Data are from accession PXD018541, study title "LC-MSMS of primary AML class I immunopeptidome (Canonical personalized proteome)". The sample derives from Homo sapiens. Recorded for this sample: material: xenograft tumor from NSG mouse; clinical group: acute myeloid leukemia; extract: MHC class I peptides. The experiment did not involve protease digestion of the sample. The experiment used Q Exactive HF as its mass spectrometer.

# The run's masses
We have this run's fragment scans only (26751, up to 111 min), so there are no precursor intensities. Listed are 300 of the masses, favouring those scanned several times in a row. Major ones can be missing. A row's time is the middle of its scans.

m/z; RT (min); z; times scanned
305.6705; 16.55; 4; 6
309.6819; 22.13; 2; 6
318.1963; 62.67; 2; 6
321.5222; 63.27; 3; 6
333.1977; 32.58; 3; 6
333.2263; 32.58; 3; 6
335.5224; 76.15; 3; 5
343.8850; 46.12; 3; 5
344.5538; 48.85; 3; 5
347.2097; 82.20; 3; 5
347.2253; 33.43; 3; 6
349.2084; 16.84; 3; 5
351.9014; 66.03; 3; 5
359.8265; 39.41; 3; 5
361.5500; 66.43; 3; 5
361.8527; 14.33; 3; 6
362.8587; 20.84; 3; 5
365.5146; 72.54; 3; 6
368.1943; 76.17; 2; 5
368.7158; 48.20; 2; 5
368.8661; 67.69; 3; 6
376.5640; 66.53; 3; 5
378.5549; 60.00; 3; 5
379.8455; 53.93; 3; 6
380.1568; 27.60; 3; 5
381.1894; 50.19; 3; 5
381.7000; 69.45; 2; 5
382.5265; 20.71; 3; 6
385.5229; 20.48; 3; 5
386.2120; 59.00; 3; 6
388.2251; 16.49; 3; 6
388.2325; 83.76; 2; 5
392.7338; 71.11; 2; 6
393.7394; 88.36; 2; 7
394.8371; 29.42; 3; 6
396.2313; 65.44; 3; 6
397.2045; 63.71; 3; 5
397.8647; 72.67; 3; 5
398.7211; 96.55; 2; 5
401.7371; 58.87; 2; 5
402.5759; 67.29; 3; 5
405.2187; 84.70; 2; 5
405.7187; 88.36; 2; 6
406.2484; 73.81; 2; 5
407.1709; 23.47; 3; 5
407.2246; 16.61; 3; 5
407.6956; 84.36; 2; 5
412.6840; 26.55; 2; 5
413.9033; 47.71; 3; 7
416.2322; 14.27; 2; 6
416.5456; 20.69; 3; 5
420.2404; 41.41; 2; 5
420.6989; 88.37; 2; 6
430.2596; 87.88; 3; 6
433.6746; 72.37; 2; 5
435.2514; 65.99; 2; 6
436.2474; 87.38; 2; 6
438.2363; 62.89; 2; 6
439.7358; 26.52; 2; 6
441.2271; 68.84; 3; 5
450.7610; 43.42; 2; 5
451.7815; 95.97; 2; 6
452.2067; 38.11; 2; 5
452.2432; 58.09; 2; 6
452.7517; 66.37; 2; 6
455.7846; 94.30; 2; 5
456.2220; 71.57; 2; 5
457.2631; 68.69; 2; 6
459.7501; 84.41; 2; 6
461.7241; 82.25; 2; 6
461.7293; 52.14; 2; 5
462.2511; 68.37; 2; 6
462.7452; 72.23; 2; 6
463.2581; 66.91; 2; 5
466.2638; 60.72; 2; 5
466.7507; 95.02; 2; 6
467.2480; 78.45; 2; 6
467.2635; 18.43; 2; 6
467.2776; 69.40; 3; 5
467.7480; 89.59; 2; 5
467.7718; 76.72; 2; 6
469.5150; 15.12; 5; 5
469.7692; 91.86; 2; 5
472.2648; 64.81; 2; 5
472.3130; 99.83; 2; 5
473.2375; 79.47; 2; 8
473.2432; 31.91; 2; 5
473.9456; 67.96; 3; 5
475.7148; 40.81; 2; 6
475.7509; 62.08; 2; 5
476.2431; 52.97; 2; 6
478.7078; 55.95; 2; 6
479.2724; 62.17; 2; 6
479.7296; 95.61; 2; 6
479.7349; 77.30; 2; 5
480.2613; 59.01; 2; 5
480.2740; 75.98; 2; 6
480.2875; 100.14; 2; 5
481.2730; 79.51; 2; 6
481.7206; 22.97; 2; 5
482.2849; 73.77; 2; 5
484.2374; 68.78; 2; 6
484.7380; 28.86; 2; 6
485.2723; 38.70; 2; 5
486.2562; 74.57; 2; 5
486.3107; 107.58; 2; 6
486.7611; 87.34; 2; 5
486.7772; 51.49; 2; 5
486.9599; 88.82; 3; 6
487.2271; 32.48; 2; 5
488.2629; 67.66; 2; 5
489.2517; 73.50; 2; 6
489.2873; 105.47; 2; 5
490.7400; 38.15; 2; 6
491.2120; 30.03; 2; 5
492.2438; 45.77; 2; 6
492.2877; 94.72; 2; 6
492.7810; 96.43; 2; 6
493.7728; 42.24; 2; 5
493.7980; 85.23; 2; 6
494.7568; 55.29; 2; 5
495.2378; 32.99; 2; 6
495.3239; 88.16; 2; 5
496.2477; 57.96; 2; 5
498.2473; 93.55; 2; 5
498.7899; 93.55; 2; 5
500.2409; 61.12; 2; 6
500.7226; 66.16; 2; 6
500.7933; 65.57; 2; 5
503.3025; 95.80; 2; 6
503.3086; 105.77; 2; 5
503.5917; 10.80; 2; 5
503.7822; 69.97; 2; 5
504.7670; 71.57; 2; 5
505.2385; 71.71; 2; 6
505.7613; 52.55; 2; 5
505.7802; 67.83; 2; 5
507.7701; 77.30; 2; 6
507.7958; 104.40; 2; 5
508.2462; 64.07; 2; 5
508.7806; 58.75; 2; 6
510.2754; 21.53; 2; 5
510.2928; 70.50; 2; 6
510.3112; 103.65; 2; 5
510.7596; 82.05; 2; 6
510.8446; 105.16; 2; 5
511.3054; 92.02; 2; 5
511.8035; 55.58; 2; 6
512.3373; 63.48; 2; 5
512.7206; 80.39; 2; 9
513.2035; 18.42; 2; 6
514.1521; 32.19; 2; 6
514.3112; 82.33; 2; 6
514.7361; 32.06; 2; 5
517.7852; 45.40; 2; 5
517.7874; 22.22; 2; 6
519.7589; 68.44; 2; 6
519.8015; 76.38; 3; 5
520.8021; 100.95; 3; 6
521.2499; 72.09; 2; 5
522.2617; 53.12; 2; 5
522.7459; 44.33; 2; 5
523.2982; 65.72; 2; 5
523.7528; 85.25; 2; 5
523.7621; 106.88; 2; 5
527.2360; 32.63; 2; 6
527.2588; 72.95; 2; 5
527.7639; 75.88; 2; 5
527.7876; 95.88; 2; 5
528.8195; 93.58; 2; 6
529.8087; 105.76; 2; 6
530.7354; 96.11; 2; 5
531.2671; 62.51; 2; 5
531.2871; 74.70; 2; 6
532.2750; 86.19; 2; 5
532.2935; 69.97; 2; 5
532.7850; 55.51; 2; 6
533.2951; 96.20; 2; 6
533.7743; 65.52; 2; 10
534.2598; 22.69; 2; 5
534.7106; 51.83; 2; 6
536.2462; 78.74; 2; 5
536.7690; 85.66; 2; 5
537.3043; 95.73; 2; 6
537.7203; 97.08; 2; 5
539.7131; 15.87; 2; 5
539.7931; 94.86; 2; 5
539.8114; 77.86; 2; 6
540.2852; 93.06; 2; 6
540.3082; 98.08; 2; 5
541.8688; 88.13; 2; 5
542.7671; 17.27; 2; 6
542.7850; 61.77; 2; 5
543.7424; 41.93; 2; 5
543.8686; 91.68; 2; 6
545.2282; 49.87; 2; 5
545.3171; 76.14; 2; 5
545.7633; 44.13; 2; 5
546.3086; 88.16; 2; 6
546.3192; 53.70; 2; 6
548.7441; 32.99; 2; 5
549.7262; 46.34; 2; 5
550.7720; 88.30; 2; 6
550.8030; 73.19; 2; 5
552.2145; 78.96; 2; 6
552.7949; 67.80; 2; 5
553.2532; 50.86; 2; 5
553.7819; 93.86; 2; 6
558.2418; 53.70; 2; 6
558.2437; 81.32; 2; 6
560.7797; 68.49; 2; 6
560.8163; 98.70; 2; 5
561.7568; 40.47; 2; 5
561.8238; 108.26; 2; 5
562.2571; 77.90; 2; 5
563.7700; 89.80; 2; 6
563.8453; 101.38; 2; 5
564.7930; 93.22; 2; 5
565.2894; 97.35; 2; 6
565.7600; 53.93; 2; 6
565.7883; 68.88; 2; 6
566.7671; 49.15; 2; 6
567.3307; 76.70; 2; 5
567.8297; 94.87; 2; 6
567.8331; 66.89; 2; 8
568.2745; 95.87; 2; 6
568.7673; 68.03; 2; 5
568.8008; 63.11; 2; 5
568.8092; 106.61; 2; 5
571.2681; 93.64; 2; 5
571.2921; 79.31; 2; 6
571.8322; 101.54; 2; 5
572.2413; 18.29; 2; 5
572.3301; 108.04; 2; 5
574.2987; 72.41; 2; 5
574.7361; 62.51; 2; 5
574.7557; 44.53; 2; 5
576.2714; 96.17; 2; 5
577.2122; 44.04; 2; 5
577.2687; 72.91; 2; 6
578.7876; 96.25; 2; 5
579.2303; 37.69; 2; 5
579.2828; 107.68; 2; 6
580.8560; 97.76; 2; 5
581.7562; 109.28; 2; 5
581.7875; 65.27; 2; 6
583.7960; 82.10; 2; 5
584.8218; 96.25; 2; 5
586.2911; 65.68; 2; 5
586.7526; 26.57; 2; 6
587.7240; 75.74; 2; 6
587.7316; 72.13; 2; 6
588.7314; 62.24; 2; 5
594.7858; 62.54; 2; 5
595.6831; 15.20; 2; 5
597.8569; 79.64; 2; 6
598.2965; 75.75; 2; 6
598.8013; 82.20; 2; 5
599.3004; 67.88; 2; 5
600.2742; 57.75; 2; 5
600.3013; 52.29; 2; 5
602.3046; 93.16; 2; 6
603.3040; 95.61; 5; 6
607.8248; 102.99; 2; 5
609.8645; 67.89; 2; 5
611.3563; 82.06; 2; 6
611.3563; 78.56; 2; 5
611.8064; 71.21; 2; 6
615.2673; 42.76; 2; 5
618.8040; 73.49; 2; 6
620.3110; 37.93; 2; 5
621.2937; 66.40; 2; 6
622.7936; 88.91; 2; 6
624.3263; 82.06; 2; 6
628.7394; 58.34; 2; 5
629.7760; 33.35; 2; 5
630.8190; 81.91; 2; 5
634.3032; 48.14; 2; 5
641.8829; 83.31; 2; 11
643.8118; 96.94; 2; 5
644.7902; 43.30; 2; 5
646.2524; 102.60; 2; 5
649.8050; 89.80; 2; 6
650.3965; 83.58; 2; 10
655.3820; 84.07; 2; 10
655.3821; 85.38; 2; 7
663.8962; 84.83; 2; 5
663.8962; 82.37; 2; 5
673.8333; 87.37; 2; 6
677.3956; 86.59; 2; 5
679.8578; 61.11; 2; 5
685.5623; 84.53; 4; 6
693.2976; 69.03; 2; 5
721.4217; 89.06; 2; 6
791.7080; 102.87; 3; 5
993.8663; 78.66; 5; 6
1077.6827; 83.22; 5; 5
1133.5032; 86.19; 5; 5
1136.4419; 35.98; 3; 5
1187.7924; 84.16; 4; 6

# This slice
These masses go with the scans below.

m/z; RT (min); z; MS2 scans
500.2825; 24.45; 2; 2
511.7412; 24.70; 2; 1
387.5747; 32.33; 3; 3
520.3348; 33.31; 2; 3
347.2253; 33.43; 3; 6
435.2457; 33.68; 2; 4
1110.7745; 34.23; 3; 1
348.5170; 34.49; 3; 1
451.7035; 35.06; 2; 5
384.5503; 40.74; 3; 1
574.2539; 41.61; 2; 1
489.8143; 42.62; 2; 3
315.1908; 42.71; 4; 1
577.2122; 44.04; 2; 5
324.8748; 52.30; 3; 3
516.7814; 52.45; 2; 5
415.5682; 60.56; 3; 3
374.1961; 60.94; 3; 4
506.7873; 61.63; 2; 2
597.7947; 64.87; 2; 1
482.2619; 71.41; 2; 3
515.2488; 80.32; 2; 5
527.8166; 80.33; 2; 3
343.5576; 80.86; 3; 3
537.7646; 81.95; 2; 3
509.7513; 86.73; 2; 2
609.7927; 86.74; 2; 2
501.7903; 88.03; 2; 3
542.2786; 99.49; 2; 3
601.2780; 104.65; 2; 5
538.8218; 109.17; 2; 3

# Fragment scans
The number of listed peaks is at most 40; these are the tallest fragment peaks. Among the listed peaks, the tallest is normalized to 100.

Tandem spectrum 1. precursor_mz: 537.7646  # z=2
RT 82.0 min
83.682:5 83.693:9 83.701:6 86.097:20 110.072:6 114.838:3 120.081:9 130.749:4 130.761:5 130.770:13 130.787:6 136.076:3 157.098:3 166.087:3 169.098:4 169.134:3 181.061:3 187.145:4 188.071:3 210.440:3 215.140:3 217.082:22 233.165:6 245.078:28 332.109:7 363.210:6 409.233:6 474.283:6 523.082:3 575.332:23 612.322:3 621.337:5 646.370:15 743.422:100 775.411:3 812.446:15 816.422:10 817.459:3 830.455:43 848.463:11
Candidate: DESPATWRL, 0.99
Assignments: y3 (474.28) | y4 (575.33) | y5 (646.37) | y6 (743.42) | y7 (830.46) | b2 (245.08) | b3 (332.11) | y6-H2O^2 (363.21) | y7-H2O (812.45) | a2 (217.08) | int. PA (169.10) | int. PATWR (612.32) | immonium L/I (86.10)

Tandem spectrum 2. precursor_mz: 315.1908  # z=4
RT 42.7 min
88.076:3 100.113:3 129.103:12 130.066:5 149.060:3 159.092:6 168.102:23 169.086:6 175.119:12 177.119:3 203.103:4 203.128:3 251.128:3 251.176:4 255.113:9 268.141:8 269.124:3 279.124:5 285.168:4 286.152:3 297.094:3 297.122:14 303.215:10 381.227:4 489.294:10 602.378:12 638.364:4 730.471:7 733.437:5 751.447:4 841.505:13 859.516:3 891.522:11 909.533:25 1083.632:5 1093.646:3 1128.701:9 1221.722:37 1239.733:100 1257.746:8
Candidate: ERIEKLWKR, 0.99
Assignments: y1 (175.12) | y2 (303.22) | y3 (489.29) | y4 (602.38) | y5 (730.47) | y6 (859.52) | y8 (1128.70) | b2 (286.15) | b8 (1083.63) | y6-H2O (841.51) | b2-H2O (268.14) | b2-NH3 (269.12) | b3-H2O (381.23) | b5-H2O (638.36) | b6-H2O (751.45) | precursor (1257.75) | immonium W (159.09)

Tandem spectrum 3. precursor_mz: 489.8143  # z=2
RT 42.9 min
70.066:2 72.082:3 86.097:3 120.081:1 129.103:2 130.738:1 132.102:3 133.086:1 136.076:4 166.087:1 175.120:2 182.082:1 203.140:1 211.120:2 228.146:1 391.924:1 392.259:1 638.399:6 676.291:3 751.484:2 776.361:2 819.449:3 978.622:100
Candidate: ARIPPVAVR, 0.90
Assignments: y1 (175.12) | y6 (638.40) | y7 (751.48) | b2 (228.15) | b2-NH3 (211.12) | precursor (978.62) | immonium P (70.07) | immonium V (72.08) | immonium L/I (86.10)

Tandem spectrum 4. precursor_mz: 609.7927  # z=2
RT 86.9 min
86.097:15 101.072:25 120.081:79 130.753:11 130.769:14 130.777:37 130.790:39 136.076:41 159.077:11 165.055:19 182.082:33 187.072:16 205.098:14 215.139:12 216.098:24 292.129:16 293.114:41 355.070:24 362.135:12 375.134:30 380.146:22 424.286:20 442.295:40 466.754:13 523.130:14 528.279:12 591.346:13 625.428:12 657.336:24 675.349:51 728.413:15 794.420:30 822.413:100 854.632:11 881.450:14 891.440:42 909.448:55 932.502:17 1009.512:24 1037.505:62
Candidate: ELREFFSQY, 0.99
Assignments: y1 (182.08) | b4 (528.28) | b5 (675.35) | b6 (822.41) | b7 (909.45) | b8 (1037.51) | y2-H2O (292.13) | y2-NH3 (293.11) | y3-NH3 (380.15) | b5-H2O (657.34) | b7-H2O (891.44) | a2 (215.14) | a6 (794.42) | a7 (881.45) | a8 (1009.51) | int. SQ (216.10) | immonium L/I (86.10) | immonium Q (101.07) | immonium F (120.08) | immonium Y (136.08)

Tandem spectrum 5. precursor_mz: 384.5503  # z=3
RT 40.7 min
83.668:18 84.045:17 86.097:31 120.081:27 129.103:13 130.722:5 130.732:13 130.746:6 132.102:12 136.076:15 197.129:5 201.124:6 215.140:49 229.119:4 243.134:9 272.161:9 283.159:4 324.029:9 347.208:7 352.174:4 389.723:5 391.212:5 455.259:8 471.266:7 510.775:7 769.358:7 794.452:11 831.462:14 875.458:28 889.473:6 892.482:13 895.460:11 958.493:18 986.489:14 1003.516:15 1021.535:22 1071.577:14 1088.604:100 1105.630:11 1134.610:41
Candidate: SRMKKFNQL, 0.90
Assignments: y1 (132.10) | b6^2 (389.72) | b7 (892.48) | b8^2 (510.78) | y2-NH3 (243.13) | b7-NH3 (875.46) | b8-NH3 (1003.52) | immonium Q-NH3 (84.05) | immonium L/I (86.10) | immonium F (120.08)

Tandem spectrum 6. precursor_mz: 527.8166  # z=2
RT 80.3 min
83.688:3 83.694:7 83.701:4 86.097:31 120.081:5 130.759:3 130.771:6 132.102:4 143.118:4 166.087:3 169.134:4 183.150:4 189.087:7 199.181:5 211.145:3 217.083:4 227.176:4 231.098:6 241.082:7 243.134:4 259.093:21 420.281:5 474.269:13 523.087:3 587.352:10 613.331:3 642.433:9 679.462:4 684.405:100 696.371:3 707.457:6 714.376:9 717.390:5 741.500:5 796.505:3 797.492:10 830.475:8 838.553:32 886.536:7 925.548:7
Candidate: SEPVQRILI, 0.99
Assignments: y1 (132.10) | y5 (642.43) | y6 (741.50) | y7 (838.55) | b2 (217.08) | y2-H2O (227.18) | a2 (189.09) | int. PVQRIL (707.46) | immonium L/I (86.10)

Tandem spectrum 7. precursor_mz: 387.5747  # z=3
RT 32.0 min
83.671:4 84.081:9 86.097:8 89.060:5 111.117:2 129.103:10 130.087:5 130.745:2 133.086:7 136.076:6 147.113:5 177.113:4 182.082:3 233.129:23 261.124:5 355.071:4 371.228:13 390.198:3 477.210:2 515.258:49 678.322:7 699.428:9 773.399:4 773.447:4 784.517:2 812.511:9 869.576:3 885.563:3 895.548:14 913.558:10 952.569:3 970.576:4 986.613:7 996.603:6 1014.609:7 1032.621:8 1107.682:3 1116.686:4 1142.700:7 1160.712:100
Candidate: RRSSLVITTK, 0.90
Assignments: y1 (147.11) | b6 (699.43) | b7 (812.51) | b8 (913.56) | b9 (1014.61) | y1-H2O (129.10) | y1-NH3 (130.09) | b8-H2O (895.55) | b9-H2O (996.60) | a7 (784.52) | a8 (885.56) | a9 (986.61) | precursor (1160.71) | immonium K-NH3 (84.08) | immonium L/I (86.10)

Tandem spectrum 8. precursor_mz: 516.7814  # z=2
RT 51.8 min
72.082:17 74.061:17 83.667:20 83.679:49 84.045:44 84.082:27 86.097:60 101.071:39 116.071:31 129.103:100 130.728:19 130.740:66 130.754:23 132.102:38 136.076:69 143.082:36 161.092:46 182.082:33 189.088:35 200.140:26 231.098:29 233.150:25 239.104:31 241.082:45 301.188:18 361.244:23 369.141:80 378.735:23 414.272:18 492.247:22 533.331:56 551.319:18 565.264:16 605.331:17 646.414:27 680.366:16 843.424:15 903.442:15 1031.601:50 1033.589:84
Candidate: EEQLTAKTL, 0.99
Assignments: y1 (132.10) | y2 (233.15) | y3 (361.24) | y5 (533.33) | y6 (646.41) | y4-H2O (414.27) | y7-H2O^2 (378.74) | b2-H2O (241.08) | b3-H2O (369.14) | a2 (231.10) | int. TAK (301.19) | immonium T (74.06) | immonium E-H2O (84.05) | immonium K-NH3 (84.08) | immonium L/I (86.10) | immonium Q (101.07)

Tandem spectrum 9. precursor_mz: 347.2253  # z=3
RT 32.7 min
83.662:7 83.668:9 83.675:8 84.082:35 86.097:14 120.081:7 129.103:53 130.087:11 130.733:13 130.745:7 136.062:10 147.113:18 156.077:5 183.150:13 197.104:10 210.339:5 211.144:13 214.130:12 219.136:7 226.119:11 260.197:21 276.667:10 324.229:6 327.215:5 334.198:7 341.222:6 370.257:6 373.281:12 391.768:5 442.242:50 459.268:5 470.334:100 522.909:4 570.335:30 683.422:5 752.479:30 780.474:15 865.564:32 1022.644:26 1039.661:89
Candidate: GRIDKPILK, 0.99
Assignments: y1 (147.11) | y2 (260.20) | y3 (373.28) | y4 (470.33) | b2 (214.13) | b3 (327.22) | b4 (442.24) | b5 (570.34) | b6^2 (334.20) | b7 (780.47) | y1-H2O (129.10) | y1-NH3 (130.09) | b2-NH3 (197.10) | b5-H2O^2 (276.67) | a7 (752.48) | precursor-H2O^3 (341.22) | precursor (1039.66) | int. PI-CO (183.15) | int. PI (211.14) | int. PIL (324.23) | immonium K-NH3 (84.08) | immonium L/I (86.10)

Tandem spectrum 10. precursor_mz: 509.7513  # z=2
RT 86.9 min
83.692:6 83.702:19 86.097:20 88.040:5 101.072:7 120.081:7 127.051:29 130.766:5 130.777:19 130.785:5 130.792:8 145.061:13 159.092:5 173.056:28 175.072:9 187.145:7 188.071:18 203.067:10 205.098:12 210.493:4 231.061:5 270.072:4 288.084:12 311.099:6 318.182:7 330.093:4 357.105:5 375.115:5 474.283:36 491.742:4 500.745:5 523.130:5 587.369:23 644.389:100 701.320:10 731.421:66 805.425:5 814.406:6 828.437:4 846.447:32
Candidate: GDDSGIRLW, 0.99
Assignments: y1 (205.10) | y2 (318.18) | y3 (474.28) | y4 (587.37) | y5 (644.39) | y6 (731.42) | y7 (846.45) | b2 (173.06) | b3 (288.08) | b4 (375.12) | b7 (701.32) | b8 (814.41) | y7-H2O (828.44) | b3-H2O (270.07) | b4-H2O (357.11) | a2 (145.06) | precursor-H2O^2 (500.75) | int. DS-CO (175.07) | int. DS (203.07) | int. DD (231.06) | immonium L/I (86.10) | immonium D (88.04) | immonium W (159.09)

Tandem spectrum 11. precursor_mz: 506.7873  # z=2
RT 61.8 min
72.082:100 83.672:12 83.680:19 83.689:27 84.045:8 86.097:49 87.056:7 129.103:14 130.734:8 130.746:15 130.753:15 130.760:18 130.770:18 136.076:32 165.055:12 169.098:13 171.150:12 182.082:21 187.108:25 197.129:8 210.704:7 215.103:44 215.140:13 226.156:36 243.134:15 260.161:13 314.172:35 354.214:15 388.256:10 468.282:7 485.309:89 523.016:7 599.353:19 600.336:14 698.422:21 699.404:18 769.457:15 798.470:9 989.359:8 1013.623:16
Candidate: VDVVDPKQL, 0.99
Assignments: y2 (260.16) | y3 (388.26) | y4 (485.31) | y5 (600.34) | y6 (699.40) | y7 (798.47) | b2 (215.10) | b3 (314.17) | y2-NH3 (243.13) | y4-NH3 (468.28) | a2 (187.11) | int. PK (226.16) | int. PKQ (354.21) | immonium V (72.08) | immonium Q-NH3 (84.05) | immonium L/I (86.10)

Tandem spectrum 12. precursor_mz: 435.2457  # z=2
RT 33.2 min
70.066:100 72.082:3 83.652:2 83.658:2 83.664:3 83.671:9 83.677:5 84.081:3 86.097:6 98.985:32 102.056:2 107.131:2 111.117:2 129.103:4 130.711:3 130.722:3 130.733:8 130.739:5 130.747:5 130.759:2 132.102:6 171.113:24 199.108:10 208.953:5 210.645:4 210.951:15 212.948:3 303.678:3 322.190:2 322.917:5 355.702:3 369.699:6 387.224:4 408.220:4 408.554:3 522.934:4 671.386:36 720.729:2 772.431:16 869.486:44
Candidate: PTGARPSAL, 0.90
Assignments: y1 (132.10) | y4 (387.22) | y7 (671.39) | y8 (772.43) | b2 (199.11) | b8^2 (369.70) | a2 (171.11) | precursor (869.49) | immonium P (70.07) | immonium L/I (86.10)

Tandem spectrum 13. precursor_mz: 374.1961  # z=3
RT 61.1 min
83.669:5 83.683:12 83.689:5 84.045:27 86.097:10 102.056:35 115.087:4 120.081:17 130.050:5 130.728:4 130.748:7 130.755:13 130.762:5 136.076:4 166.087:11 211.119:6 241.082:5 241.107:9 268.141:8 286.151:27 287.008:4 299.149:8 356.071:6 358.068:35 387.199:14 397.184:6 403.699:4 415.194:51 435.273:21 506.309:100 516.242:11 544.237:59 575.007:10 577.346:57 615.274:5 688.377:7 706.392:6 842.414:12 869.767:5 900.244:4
Candidate: REEEAARLF, 0.99
Assignments: y1 (166.09) | y3 (435.27) | y4 (506.31) | y5 (577.35) | y6 (706.39) | b2 (286.15) | b3 (415.19) | b4 (544.24) | b5 (615.27) | b7 (842.41) | y6-H2O (688.38) | b2-H2O (268.14) | b3-H2O (397.18) | a3 (387.20) | a4 (516.24) | immonium E-H2O (84.05) | immonium L/I (86.10) | immonium E (102.06) | immonium F (120.08)

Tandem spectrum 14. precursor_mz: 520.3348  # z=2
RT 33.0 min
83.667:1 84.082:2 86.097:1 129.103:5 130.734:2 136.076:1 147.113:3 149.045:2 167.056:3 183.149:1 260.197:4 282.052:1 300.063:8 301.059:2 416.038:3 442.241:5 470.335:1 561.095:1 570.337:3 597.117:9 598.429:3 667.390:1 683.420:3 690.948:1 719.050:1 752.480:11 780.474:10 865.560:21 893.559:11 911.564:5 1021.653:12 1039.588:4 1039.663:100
Same neutral mass as scan 9, at another charge and at about the same time. Shared peaks include scan 9's b4, b5, b7, y1, y2 and y4.
Candidate: GRIDKPILK, 0.99
Assignments: y1 (147.11) | y2 (260.20) | y4 (470.34) | y5 (598.43) | b4 (442.24) | b5 (570.34) | b6 (667.39) | b7 (780.47) | b8 (893.56) | y1-H2O (129.10) | a7 (752.48) | a8 (865.56) | precursor (1039.66) | immonium K-NH3 (84.08) | immonium L/I (86.10)

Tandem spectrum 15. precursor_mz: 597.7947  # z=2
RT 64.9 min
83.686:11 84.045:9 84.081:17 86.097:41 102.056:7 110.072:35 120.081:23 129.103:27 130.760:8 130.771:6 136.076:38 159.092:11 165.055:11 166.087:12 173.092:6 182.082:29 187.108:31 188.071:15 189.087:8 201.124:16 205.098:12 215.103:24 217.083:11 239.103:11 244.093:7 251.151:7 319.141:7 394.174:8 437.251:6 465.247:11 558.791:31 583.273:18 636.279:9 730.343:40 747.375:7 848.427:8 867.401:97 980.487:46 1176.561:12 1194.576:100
Candidate: DVLHFKSEGY, 0.99
Assignments: y1 (182.08) | y2 (239.10) | y5 (583.27) | y6 (730.34) | y7 (867.40) | y8 (980.49) | b2 (215.10) | b4 (465.25) | a2 (187.11) | a4 (437.25) | precursor (1194.58) | int. SE-CO (189.09) | int. SE (217.08) | int. LH (251.15) | immonium E-H2O (84.05) | immonium K-NH3 (84.08) | immonium L/I (86.10) | immonium E (102.06) | immonium H (110.07) | immonium F (120.08) | immonium Y (136.08)

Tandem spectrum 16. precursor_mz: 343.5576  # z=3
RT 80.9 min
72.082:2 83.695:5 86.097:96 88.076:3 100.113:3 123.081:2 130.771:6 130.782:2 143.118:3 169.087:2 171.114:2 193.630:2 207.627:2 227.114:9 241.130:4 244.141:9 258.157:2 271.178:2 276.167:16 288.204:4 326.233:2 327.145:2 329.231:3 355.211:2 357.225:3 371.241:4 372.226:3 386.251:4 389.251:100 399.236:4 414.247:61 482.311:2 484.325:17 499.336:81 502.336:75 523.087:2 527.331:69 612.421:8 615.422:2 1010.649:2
Candidate: SRIGLLTRI, 0.99
Assignments: y2 (288.20) | y3 (389.25) | y4 (502.34) | y5 (615.42) | b2 (244.14) | b3 (357.23) | b4 (414.25) | b4^2 (207.63) | b5 (527.33) | y2-NH3 (271.18) | y3-H2O (371.24) | y3-NH3 (372.23) | y4-H2O (484.33) | b2-NH3 (227.11) | a3 (329.23) | a4 (386.25) | a5 (499.34) | int. IG-CO (143.12) | int. IG (171.11) | int. TR (258.16) | immonium L/I (86.10)

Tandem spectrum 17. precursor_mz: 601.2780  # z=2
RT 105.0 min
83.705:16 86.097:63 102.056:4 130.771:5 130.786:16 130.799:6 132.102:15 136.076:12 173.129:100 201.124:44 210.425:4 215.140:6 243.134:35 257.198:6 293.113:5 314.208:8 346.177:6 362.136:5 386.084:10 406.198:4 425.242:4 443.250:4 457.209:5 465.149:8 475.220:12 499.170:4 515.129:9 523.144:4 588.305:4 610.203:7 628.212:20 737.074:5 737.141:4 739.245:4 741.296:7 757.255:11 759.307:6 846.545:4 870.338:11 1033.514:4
Candidate: not identified

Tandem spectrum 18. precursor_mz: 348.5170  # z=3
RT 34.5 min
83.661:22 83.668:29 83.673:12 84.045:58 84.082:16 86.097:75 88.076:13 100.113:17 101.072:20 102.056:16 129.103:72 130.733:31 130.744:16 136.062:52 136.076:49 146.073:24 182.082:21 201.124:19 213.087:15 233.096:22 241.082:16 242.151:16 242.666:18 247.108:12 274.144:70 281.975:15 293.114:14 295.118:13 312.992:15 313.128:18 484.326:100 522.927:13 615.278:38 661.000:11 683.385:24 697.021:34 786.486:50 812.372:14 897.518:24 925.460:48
Candidate: unknown

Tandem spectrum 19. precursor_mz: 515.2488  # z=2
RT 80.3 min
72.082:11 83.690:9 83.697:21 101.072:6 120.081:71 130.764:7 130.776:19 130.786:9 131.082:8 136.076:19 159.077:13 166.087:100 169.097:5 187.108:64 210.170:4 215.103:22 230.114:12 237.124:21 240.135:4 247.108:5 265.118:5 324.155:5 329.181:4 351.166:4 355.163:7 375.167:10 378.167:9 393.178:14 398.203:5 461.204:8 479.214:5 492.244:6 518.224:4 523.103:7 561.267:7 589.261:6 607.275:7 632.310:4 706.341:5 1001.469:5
Candidate: DVYTQVSAF, 0.99
Assignments: y1 (166.09) | y2 (237.12) | y3 (324.16) | b2 (215.10) | b3 (378.17) | b4 (479.21) | b5 (607.28) | b6 (706.34) | b4-H2O (461.20) | b5-H2O (589.26) | a2 (187.11) | int. SA-CO (131.08) | int. SA (159.08) | int. TQ (230.11) | int. YT-H2O (247.11) | int. YT (265.12) | int. TQV (329.18) | int. YTQ-H2O (375.17) | int. YTQ (393.18) | int. VYTQ (492.24) | immonium V (72.08) | immonium Q (101.07) | immonium F (120.08) | immonium Y (136.08)

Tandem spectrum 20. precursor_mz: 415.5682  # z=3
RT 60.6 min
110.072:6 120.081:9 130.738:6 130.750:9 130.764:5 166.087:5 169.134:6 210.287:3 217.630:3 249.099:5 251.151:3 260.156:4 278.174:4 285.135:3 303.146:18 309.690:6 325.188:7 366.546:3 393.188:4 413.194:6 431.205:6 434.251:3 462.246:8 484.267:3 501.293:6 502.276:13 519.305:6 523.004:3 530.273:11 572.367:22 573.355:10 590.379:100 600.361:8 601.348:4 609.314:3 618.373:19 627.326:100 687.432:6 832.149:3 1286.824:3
Candidate: KRFSVPVQHF, 0.99
Assignments: y1 (166.09) | y2 (303.15) | y3 (431.21) | y4 (530.27) | y5 (627.33) | b4 (519.31) | b4^2 (260.16) | b5 (618.37) | b5^2 (309.69) | y2-H2O (285.14) | y3-H2O (413.19) | b4-H2O (501.29) | b4-NH3 (502.28) | b4-H2O^2 (251.15) | b5-H2O (600.36) | b5-NH3 (601.35) | a5 (590.38) | int. PVQ (325.19) | int. PVQH (462.25) | immonium H (110.07) | immonium F (120.08)

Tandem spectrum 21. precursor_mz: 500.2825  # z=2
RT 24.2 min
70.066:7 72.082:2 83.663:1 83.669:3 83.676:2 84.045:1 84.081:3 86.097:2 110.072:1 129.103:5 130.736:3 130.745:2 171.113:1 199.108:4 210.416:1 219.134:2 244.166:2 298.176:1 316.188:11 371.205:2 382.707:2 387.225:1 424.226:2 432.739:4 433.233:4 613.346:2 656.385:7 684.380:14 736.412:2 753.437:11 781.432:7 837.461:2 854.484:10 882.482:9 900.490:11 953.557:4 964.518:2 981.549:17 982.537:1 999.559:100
Candidate: RVDKNAPTV, 0.99
Assignments: y2 (219.13) | y3 (316.19) | y4 (387.23) | b3 (371.21) | b5 (613.35) | b6 (684.38) | b7 (781.43) | b8 (882.48) | y3-H2O (298.18) | b7-NH3^2 (382.71) | b8-H2O^2 (432.74) | b8-NH3^2 (433.23) | a6 (656.39) | a7 (753.44) | a8 (854.48) | precursor (999.56) | immonium P (70.07) | immonium V (72.08) | immonium K-NH3 (84.08)

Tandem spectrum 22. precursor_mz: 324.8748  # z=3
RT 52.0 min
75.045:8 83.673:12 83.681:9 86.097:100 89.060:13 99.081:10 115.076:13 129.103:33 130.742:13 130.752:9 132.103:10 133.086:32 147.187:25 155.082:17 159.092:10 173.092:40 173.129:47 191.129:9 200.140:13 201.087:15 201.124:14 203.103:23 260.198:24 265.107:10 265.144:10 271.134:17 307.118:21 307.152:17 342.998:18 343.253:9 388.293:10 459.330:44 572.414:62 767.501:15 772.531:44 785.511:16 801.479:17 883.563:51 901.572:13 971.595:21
Candidate: AESLIAKKI, 0.99
Assignments: y1 (132.10) | y2 (260.20) | y3 (388.29) | y4 (459.33) | y5 (572.41) | y6^2 (343.25) | y7 (772.53) | y8 (901.57) | b2 (201.09) | y8-H2O (883.56) | a2 (173.09) | int. SL-CO (173.13) | int. AK (200.14) | int. SL (201.12) | immonium L/I (86.10)

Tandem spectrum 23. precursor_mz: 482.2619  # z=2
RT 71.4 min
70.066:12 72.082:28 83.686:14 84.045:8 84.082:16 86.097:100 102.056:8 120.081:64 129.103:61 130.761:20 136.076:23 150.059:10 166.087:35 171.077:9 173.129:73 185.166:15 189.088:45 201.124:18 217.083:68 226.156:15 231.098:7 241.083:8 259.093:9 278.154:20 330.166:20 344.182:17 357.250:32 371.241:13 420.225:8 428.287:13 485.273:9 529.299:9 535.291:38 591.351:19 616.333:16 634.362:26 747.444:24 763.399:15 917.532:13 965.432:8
Candidate: SEIVGSIKM, 0.99
Assignments: y1 (150.06) | y2 (278.15) | y5 (535.29) | y6 (634.36) | y7 (747.44) | b2 (217.08) | b3 (330.17) | a2 (189.09) | immonium V (72.08) | immonium E-H2O (84.05) | immonium K-NH3 (84.08) | immonium L/I (86.10) | immonium E (102.06)

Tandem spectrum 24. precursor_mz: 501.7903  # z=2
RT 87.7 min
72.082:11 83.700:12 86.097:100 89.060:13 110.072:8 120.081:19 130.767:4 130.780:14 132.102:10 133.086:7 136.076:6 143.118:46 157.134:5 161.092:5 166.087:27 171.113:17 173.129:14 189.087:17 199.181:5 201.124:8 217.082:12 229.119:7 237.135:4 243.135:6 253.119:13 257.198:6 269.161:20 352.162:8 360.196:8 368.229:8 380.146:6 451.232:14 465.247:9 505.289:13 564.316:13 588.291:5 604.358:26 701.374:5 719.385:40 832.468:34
Candidate: GLIDVHVHL, 0.99
Assignments: y1 (132.10) | y2 (269.16) | y3 (368.23) | y4 (505.29) | y5 (604.36) | y6 (719.39) | y6^2 (360.20) | y7 (832.47) | b2 (171.11) | y6-H2O (701.37) | a2 (143.12) | int. ID-CO (201.12) | int. ID (229.12) | int. VH (237.14) | int. DVH (352.16) | int. DVHV (451.23) | int. IDVH (465.25) | immonium V (72.08) | immonium L/I (86.10) | immonium H (110.07)

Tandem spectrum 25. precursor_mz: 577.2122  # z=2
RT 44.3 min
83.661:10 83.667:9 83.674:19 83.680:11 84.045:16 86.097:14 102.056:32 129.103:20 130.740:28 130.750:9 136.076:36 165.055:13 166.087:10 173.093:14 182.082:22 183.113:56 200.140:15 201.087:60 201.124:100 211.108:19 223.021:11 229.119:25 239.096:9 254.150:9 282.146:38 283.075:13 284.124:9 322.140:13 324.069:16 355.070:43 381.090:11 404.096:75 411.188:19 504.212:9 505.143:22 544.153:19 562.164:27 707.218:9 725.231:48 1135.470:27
Candidate: no reliable match

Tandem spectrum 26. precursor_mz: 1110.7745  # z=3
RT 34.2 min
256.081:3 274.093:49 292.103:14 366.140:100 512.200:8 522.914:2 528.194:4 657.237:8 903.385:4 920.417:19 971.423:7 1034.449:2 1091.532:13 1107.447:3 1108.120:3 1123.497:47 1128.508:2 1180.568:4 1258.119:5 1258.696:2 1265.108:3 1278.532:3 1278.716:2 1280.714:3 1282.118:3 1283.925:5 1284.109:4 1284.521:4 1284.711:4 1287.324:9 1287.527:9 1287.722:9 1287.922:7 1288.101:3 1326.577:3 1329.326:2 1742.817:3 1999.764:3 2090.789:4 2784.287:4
Candidate: no confident match

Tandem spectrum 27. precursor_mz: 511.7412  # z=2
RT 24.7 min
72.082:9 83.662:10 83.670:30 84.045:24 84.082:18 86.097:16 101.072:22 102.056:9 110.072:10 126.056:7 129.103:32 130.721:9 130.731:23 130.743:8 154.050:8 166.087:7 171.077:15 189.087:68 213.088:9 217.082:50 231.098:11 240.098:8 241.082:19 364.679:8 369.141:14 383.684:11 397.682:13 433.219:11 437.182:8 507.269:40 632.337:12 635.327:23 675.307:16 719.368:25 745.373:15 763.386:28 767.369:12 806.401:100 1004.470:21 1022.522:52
Candidate: SESSQRTDL, 0.99
Assignments: y5 (632.34) | y6 (719.37) | y7 (806.40) | b2 (217.08) | b6 (675.31) | a2 (189.09) | immonium E-H2O (84.05) | immonium L/I (86.10) | immonium Q (101.07) | immonium E (102.06)

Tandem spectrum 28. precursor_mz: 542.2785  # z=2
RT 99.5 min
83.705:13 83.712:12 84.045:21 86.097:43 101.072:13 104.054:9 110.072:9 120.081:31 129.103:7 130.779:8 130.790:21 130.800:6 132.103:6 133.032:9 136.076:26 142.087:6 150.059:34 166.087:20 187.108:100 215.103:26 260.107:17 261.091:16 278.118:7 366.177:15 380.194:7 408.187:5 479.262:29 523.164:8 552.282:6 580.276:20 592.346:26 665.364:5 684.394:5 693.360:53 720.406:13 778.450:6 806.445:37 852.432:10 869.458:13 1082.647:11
Candidate: DVVEHLLQM, 0.99
Assignments: y1 (150.06) | y2 (278.12) | y7 (869.46) | b2 (215.10) | b5 (580.28) | b6 (693.36) | b7 (806.45) | y2-H2O (260.11) | y2-NH3 (261.09) | y7-NH3 (852.43) | a2 (187.11) | a5 (552.28) | a6 (665.36) | a7 (778.45) | int. VEH (366.18) | int. EHL (380.19) | int. VEHL (479.26) | immonium E-H2O (84.05) | immonium L/I (86.10) | immonium Q (101.07) | immonium M (104.05) | immonium H (110.07)

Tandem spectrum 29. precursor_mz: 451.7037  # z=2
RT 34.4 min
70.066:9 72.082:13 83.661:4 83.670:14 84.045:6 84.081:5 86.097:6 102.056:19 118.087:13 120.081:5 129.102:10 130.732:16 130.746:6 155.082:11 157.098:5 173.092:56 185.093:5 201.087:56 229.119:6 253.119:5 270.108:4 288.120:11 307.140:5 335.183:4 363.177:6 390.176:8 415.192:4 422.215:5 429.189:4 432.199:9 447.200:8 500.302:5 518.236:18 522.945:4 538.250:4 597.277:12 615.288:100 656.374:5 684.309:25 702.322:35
Candidate: AESPAGHSF, 0.99
Assignments: y2 (253.12) | y3 (390.18) | y4 (447.20) | y5 (518.24) | y6 (615.29) | y7 (702.32) | b2 (201.09) | b3 (288.12) | y4-H2O (429.19) | y6-H2O (597.28) | y7-H2O (684.31) | b3-H2O (270.11) | a2 (173.09) | int. SP-CO (157.10) | int. SP (185.09) | int. PAGH (363.18) | immonium P (70.07) | immonium E-H2O (84.05) | immonium E (102.06) | immonium F (120.08)

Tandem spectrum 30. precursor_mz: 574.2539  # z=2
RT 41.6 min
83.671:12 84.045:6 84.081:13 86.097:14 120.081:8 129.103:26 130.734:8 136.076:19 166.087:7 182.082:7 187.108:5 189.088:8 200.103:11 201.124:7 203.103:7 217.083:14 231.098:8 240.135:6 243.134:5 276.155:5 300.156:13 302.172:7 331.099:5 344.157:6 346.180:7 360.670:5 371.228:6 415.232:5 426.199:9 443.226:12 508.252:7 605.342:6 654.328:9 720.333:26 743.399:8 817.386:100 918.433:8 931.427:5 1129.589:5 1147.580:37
Candidate: SENPPDGERF, 0.99
Assignments: y1 (166.09) | y4 (508.25) | y6 (720.33) | y6^2 (360.67) | y7 (817.39) | y8 (931.43) | b2 (217.08) | a2 (189.09) | immonium E-H2O (84.05) | immonium F (120.08)

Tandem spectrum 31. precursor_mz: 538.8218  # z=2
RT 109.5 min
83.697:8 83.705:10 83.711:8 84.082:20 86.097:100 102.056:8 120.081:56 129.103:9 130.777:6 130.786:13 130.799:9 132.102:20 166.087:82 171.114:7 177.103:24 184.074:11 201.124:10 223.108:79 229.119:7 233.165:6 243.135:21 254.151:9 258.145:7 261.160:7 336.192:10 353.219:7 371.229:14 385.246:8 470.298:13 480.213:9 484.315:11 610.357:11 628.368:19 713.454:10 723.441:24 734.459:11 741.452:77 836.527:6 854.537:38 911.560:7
Candidate: KEIVGTLLGF, 0.99
Assignments: y1 (166.09) | y2 (223.11) | y3 (336.19) | b2 (258.15) | b3 (371.23) | b4 (470.30) | b6 (628.37) | b7 (741.45) | b8 (854.54) | b9 (911.56) | b3-H2O (353.22) | b6-H2O (610.36) | b7-H2O (723.44) | b8-H2O (836.53) | a7 (713.45) | int. LG (171.11) | int. EI (243.14) | int. GTLL (385.25) | immonium K-NH3 (84.08) | immonium L/I (86.10) | immonium E (102.06) | immonium F (120.08)

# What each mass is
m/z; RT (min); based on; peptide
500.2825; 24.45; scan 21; RVDKNAPTV
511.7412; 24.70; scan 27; SESSQRTDL
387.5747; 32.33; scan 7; RRSSLVITTK
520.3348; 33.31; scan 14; GRIDKPILK
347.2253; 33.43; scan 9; GRIDKPILK
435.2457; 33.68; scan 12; PTGARPSAL
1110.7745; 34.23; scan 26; unlabelled
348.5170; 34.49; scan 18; unlabelled
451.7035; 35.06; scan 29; AESPAGHSF
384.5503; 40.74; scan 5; SRMKKFNQL
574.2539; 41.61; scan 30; SENPPDGERF
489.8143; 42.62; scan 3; ARIPPVAVR
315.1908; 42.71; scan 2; ERIEKLWKR
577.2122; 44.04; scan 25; unlabelled
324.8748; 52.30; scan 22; AESLIAKKI
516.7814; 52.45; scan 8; EEQLTAKTL
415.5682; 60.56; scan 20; KRFSVPVQHF
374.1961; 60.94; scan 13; REEEAARLF
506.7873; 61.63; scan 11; VDVVDPKQL
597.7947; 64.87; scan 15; DVLHFKSEGY
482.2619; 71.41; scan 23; SEIVGSIKM
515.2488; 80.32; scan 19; DVYTQVSAF
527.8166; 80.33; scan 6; SEPVQRILI
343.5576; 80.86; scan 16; SRIGLLTRI
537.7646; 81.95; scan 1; DESPATWRL
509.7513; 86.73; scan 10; GDDSGIRLW
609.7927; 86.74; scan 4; ELREFFSQY
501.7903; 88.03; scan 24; GLIDVHVHL
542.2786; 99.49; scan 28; DVVEHLLQM
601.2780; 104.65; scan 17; unlabelled
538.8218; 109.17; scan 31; KEIVGTLLGF